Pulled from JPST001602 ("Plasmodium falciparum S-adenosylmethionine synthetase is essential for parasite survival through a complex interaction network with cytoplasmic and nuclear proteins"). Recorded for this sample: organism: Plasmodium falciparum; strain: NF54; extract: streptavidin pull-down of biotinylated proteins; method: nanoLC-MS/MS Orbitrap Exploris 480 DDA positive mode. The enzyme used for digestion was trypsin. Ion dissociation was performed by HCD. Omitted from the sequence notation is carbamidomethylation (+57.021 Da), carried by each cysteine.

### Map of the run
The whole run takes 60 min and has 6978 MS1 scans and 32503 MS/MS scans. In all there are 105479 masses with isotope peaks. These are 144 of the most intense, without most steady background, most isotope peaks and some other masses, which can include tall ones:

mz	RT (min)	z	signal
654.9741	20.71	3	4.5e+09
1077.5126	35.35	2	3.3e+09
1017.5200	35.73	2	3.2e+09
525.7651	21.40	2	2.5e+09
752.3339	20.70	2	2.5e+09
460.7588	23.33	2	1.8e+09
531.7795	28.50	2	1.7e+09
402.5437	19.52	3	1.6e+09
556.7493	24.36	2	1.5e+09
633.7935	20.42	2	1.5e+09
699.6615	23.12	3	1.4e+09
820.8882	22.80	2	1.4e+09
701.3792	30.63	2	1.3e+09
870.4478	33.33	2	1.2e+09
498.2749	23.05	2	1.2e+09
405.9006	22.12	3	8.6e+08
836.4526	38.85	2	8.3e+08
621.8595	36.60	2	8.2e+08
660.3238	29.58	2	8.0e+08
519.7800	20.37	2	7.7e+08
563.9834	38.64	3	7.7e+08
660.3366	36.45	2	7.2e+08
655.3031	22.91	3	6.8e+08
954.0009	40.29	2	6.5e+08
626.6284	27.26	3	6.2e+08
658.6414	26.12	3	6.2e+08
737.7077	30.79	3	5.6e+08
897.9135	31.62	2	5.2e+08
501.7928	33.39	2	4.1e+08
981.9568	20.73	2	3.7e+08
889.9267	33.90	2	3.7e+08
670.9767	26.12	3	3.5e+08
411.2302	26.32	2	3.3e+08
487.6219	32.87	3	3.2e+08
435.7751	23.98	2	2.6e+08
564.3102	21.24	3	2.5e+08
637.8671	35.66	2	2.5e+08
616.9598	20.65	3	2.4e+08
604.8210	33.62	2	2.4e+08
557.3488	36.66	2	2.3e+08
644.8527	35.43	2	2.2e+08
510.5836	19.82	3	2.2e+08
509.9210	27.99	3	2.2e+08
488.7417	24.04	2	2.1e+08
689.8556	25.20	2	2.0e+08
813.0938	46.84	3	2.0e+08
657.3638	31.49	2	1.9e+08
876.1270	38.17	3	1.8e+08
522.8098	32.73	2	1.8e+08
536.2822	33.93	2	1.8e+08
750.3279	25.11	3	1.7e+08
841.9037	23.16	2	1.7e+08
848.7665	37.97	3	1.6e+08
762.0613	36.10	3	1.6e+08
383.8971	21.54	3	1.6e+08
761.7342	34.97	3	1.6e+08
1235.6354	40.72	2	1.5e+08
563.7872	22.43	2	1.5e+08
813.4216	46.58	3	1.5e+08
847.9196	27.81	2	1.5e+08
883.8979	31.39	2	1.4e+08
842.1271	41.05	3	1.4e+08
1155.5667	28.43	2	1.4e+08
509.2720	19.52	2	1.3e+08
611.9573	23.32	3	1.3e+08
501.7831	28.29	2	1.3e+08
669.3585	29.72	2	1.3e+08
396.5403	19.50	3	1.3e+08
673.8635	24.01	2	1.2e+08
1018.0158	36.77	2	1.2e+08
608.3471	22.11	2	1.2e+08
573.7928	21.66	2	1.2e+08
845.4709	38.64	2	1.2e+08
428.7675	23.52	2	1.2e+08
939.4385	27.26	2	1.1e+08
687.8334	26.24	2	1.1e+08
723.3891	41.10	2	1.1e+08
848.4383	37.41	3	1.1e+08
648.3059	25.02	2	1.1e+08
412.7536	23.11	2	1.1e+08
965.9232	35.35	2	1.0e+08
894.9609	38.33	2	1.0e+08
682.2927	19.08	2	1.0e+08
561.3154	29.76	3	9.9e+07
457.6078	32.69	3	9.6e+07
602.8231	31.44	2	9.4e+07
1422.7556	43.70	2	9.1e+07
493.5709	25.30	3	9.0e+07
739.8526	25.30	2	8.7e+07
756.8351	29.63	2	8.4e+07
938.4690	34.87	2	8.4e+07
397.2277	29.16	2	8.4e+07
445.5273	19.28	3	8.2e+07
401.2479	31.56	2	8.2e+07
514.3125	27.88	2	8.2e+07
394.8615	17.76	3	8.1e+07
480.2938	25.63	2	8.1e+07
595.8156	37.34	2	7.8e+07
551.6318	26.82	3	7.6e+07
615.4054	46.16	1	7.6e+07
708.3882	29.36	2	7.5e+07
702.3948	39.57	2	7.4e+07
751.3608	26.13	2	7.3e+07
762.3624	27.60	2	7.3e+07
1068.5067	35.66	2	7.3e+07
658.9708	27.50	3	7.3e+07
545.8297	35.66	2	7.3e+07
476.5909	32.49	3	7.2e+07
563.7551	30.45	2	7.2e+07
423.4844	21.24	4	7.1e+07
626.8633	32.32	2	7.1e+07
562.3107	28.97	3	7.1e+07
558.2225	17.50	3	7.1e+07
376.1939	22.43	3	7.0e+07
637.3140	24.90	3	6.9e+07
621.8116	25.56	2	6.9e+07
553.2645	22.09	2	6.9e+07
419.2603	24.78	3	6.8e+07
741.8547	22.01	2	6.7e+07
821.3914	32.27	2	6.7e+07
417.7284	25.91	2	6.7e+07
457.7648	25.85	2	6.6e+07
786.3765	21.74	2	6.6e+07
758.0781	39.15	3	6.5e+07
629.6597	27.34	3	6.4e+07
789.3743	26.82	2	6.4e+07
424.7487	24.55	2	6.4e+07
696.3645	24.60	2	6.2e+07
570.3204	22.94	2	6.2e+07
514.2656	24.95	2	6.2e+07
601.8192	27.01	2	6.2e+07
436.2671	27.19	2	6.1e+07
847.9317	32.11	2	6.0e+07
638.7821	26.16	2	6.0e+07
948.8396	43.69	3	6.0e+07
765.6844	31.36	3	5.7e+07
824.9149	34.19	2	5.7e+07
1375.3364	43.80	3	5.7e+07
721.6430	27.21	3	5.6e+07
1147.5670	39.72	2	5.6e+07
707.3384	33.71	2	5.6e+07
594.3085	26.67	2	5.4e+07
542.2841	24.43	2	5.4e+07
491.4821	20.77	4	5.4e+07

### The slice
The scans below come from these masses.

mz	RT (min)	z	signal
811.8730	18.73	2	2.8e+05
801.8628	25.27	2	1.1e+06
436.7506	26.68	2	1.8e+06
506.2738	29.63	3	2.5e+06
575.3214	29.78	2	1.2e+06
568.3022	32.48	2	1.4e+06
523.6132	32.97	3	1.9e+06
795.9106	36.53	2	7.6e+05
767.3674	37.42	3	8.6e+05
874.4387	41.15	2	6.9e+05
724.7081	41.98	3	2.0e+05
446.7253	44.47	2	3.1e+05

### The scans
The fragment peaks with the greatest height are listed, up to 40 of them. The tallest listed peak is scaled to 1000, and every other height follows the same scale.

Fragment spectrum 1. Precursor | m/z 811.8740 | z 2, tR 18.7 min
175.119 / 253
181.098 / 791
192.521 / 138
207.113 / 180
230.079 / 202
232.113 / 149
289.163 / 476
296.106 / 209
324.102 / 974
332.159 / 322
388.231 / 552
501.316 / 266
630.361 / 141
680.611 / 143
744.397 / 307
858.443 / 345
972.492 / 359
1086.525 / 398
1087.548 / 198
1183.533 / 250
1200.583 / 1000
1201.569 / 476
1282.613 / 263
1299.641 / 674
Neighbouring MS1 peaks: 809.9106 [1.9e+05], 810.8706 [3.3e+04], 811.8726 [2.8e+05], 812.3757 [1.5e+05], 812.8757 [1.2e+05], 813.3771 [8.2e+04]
Best hit: YCVNNNNNEIVNR
Assignment confidence: very high
Interpreted peaks: 175.119: y1, 289.163: y2, 296.106: a2, 324.102: b2, 388.231: y3, 501.316: y4, 630.361: y5, 744.397: y6, 858.443: y7, 972.492: y8, 1086.525: y9, 1183.533: y10-17, 1200.583: y10, 1282.613: y11-17, 1299.641: y11

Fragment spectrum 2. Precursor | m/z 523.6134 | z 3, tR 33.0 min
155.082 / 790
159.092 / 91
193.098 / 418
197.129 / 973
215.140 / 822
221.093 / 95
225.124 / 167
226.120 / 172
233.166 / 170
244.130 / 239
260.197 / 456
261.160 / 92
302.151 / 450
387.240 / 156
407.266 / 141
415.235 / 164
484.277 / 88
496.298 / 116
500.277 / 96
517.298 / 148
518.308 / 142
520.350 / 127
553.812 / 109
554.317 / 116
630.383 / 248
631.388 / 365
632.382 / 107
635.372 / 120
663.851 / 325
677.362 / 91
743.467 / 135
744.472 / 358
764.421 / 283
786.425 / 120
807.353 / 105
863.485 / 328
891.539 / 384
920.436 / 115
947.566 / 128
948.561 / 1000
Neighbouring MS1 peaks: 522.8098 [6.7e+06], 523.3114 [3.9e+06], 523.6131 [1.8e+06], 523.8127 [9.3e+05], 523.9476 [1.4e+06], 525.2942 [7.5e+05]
Best hit: EIGYDKVEDIFIK
Assignment confidence: very high
Interpreted peaks: 215.140: a2, 225.124: b2-18, 260.197: y2, 407.266: y3, 496.298: y8^2, 520.350: y4, 553.812: y9^2, 554.317: y9^2+i, 635.372: y5, 663.851: y11^2, 764.421: y6, 863.485: y7

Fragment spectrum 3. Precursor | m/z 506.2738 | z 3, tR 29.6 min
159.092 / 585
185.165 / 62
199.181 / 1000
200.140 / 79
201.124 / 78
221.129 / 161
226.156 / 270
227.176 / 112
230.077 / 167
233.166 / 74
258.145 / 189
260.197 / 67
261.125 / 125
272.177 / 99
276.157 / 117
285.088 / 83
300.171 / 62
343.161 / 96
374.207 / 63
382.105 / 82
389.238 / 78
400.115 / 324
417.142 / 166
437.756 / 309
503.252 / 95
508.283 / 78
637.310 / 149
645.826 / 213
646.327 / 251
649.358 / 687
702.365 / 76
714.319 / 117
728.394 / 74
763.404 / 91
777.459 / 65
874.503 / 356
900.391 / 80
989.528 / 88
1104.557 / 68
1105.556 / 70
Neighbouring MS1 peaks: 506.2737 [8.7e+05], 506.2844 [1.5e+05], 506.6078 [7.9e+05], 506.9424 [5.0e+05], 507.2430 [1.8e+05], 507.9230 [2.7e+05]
Best hit: LIWDDPKPYIEK
Assignment confidence: very high
Interpreted peaks: 159.092: imm. W, 199.181: a2, 226.156: int. PK, 227.176: b2, 258.145: y2-18, 261.125: int. PY, 272.177: int. IW-28, 276.157: y2, 300.171: int. IW, 374.207: int. PYI, 389.238: y3, 417.142: int. WDD, 437.756: y7^2, 503.252: int. PYIE, 637.310: y10-17^2, 645.826: y10^2, 646.327: y10^2+i, 649.358: y5, 702.365: y11^2, 777.459: y6, 874.503: y7, 989.528: y8, 1104.557: y9, 1105.556: y9+i

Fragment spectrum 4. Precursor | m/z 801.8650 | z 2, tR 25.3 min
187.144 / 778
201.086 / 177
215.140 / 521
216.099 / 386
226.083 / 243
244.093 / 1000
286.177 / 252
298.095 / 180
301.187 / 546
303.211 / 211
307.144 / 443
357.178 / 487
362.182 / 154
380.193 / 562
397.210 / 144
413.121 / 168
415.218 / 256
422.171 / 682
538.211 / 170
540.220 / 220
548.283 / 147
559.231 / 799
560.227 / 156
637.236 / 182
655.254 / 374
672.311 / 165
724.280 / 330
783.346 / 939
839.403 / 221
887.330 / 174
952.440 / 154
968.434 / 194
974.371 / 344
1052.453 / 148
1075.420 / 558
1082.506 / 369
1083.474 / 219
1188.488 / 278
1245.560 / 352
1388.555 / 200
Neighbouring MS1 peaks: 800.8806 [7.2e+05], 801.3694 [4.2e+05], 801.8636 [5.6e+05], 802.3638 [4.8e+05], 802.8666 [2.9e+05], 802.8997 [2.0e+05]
Best hit: TLAEITSYGECACK
Assignment confidence: very high
Interpreted peaks: 187.144: a2, 215.140: b2, 286.177: b3, 307.144: y2, 397.210: b4-18, 415.218: b4, 538.211: y4, 724.280: y6, 887.330: y7, 974.371: y8, 1075.420: y9, 1188.488: y10

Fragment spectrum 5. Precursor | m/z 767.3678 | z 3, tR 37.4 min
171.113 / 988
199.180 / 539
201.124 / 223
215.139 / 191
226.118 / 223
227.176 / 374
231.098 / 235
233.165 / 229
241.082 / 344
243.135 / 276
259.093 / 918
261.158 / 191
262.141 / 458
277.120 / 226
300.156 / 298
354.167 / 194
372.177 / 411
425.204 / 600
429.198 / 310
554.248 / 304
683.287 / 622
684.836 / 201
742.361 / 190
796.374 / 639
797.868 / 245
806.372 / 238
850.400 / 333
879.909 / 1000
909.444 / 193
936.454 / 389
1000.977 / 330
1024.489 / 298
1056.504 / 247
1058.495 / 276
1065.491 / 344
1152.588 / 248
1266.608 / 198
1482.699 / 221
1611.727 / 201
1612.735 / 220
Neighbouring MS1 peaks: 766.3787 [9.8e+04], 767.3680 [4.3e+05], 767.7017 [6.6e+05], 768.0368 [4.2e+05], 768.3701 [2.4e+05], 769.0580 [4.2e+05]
Best hit: GIEEIFEDTNKDIIEEYDK
Assignment confidence: very high
Interpreted peaks: 171.113: b2, 199.180: int. II-28, 215.139: int. IE-28, 227.176: int. II, 231.098: int. EE-28, 233.165: int. IF-28, 241.082: int. EE-18, 243.135: int. IE, 259.093: int. EE, 261.158: int. IF, 262.141: y2, 277.120: int. FE, 300.156: b3, 354.167: int. IEE-18, 372.177: int. IEE, 425.204: y3, 429.198: b4, 554.248: y4, 683.287: y5, 796.374: y6, 797.868: y13-17^2, 806.372: y13^2, 879.909: y14^2, 909.444: y7, 936.454: y15^2, 1000.977: y16^2, 1024.489: y8, 1056.504: y17-18^2, 1065.491: y17^2, 1152.588: y9, 1266.608: y10, 1482.699: y12, 1611.727: y13, 1612.735: y13+i

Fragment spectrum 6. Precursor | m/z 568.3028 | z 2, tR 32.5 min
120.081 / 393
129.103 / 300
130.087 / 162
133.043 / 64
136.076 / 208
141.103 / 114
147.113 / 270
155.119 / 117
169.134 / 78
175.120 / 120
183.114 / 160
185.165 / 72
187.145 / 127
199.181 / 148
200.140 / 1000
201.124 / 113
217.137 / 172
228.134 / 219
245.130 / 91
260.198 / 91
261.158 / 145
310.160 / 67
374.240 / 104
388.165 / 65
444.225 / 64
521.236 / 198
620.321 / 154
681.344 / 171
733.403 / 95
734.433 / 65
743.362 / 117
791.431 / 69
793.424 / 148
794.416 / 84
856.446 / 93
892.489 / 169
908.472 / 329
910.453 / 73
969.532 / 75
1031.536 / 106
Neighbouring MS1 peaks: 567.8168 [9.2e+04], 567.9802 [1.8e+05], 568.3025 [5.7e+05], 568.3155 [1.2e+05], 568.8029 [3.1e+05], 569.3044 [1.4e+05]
Best hit: NINLCFLNK
Assignment confidence: very high
Interpreted peaks: 120.081: imm. F, 129.103: y1-18, 130.087: y1-17, 133.043: imm. C(cam), 147.113: y1, 200.140: a2, 228.134: b2, 261.158: y2, 374.240: y3, 388.165: int. NLC, 681.344: y5, 794.416: y6, 908.472: y7
Looks chimeric with: KEEINEIILVGGMTR [z=3] - 175.120: y1, 620.321: y6, 733.403: y7, 743.362: b6, 856.446: b7, 969.532: b8

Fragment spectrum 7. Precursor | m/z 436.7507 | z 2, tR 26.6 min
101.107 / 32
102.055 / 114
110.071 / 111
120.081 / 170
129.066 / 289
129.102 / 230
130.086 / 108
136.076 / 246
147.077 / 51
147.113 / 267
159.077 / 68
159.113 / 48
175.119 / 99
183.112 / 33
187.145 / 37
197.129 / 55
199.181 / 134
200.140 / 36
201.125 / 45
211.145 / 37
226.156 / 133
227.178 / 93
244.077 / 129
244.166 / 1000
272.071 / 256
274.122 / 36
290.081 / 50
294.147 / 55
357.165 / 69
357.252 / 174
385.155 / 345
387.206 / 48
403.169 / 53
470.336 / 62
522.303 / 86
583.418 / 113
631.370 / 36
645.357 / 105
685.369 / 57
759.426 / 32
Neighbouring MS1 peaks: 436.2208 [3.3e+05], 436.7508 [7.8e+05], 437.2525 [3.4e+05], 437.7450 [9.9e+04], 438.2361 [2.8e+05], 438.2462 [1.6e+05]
Best hit: ECLLIPK
Assignment confidence: very high
Interpreted peaks: 101.107: imm. K, 102.055: a1, 129.102: y1-18, 130.086: y1-17, 147.113: y1, 199.181: int. LL-28, 211.145: int. IP, 226.156: y2-18, 227.178: int. LL, 244.166: y2, 272.071: b2-18, 274.122: int. CL, 290.081: b2, 357.252: y3, 385.155: b3-18, 387.206: int. CLL, 403.169: b3, 470.336: y4, 583.418: y5

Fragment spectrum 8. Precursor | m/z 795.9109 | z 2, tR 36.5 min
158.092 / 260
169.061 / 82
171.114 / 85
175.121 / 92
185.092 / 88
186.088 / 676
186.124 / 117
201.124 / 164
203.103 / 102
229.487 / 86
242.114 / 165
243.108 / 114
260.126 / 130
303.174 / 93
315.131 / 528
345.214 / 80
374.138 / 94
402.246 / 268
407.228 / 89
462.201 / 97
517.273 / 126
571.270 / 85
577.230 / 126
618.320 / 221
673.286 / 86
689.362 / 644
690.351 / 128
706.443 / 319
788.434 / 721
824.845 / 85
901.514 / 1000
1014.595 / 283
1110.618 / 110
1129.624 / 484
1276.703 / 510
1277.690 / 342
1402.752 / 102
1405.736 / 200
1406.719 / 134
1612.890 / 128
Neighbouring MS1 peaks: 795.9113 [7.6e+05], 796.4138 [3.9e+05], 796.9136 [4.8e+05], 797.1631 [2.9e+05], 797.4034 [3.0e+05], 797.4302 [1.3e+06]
Best hit: NAEFDILVATDVAGR
Assignment confidence: very high
Interpreted peaks: 158.092: a2, 169.061: b2-17, 171.114: int. VA, 175.121: y1, 186.088: b2, 303.174: y3, 315.131: b3, 402.246: y4, 462.201: b4, 517.273: y5, 577.230: b5, 618.320: y6, 673.286: b6-17, 689.362: y7, 788.434: y8, 901.514: y9, 1014.595: y10, 1129.624: y11, 1276.703: y12, 1405.736: y13

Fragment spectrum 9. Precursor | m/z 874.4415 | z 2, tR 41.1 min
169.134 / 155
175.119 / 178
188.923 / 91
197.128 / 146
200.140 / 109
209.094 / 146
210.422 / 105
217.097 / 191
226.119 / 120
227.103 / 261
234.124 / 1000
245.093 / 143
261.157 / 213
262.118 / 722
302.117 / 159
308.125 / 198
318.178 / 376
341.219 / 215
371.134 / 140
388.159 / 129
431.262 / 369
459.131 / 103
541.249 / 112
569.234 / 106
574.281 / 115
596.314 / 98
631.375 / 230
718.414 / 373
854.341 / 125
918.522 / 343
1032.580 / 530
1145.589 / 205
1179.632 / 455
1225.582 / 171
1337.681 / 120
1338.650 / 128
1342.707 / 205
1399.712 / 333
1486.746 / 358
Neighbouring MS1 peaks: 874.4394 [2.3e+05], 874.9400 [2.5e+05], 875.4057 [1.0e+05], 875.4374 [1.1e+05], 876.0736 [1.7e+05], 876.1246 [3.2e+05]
Best hit: NFSGYFNSLSSILGNK
Assignment confidence: very high
Interpreted peaks: 234.124: a2, 245.093: b2-17, 261.157: y2, 262.118: b2, 308.125: int. SGY, 318.178: y3, 388.159: b4-18, 431.262: y4, 569.234: b5, 631.375: y6, 718.414: y7, 918.522: y9, 1032.580: y10, 1179.632: y11, 1342.707: y12, 1399.712: y13, 1486.746: y14

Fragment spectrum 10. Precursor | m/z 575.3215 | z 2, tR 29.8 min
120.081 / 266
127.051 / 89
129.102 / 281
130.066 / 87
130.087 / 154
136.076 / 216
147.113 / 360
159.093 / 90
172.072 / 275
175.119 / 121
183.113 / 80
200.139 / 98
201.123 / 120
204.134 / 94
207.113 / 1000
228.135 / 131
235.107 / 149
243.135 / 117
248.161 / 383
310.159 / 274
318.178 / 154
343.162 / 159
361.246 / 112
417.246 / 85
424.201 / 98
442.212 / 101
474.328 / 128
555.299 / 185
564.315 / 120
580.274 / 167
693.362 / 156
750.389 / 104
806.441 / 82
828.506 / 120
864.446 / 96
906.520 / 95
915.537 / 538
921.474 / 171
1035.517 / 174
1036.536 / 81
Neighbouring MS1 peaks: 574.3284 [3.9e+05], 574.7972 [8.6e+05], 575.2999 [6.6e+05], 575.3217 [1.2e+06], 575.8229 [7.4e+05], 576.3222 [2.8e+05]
Best hit: SFSK[+226.0776]LITK
Assignment confidence: high
Interpreted peaks: 120.081: imm. F, 129.102: y1-18, 130.087: y1-17, 147.113: y1, 207.113: a2, 235.107: b2, 248.161: y2, 361.246: y3, 424.201: int. SK[+226.0776]-18, 442.212: int. SK[+226.0776], 474.328: y4, 555.299: int. SK[+226.0776]L, 828.506: y5, 915.537: y6

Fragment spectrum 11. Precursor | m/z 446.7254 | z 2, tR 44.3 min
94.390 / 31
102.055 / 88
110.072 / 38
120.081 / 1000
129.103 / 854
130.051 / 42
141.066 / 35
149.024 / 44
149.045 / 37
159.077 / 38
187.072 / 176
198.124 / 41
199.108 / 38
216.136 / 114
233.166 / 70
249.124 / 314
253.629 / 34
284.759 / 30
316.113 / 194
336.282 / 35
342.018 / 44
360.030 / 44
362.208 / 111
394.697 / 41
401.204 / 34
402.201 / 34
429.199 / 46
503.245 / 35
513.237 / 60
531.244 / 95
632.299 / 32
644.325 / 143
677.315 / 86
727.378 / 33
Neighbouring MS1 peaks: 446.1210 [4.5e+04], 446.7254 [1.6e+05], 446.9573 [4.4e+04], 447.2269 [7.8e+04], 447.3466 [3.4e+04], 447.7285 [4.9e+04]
Best hit: unknown

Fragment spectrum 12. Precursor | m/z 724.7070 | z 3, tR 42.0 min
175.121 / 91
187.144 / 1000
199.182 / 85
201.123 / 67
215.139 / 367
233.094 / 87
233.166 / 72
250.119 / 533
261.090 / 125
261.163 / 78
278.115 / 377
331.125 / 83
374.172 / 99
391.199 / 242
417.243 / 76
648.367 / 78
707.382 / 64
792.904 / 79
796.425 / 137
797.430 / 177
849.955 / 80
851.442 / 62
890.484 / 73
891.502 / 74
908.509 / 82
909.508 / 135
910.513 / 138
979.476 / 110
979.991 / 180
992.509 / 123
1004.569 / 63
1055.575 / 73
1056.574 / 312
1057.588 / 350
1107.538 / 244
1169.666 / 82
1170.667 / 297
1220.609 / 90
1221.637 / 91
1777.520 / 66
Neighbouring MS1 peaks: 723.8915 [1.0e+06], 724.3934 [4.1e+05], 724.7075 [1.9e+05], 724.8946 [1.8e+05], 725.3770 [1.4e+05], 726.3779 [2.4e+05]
Best hit: TLMELLNHLDGFEELGNVK
Assignment confidence: high
Interpreted peaks: 187.144: a2, 215.139: b2, 374.172: int. LME, 417.243: y4, 792.904: y14^2, 797.430: b7-18, 979.476: y17^2, 992.509: y9, 1107.538: y10, 1220.609: y11

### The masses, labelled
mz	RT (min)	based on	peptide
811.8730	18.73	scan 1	YCVNNNNNEIVNR
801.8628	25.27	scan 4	TLAEITSYGECACK
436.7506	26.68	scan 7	ECLLIPK
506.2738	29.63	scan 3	LIWDDPKPYIEK
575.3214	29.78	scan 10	SFSK[+226.0776]LITK
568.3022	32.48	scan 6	NINLCFLNK
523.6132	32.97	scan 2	EIGYDKVEDIFIK
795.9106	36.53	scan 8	NAEFDILVATDVAGR
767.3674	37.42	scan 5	GIEEIFEDTNKDIIEEYDK
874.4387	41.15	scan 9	NFSGYFNSLSSILGNK
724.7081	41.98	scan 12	TLMELLNHLDGFEELGNVK
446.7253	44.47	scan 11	unlabelled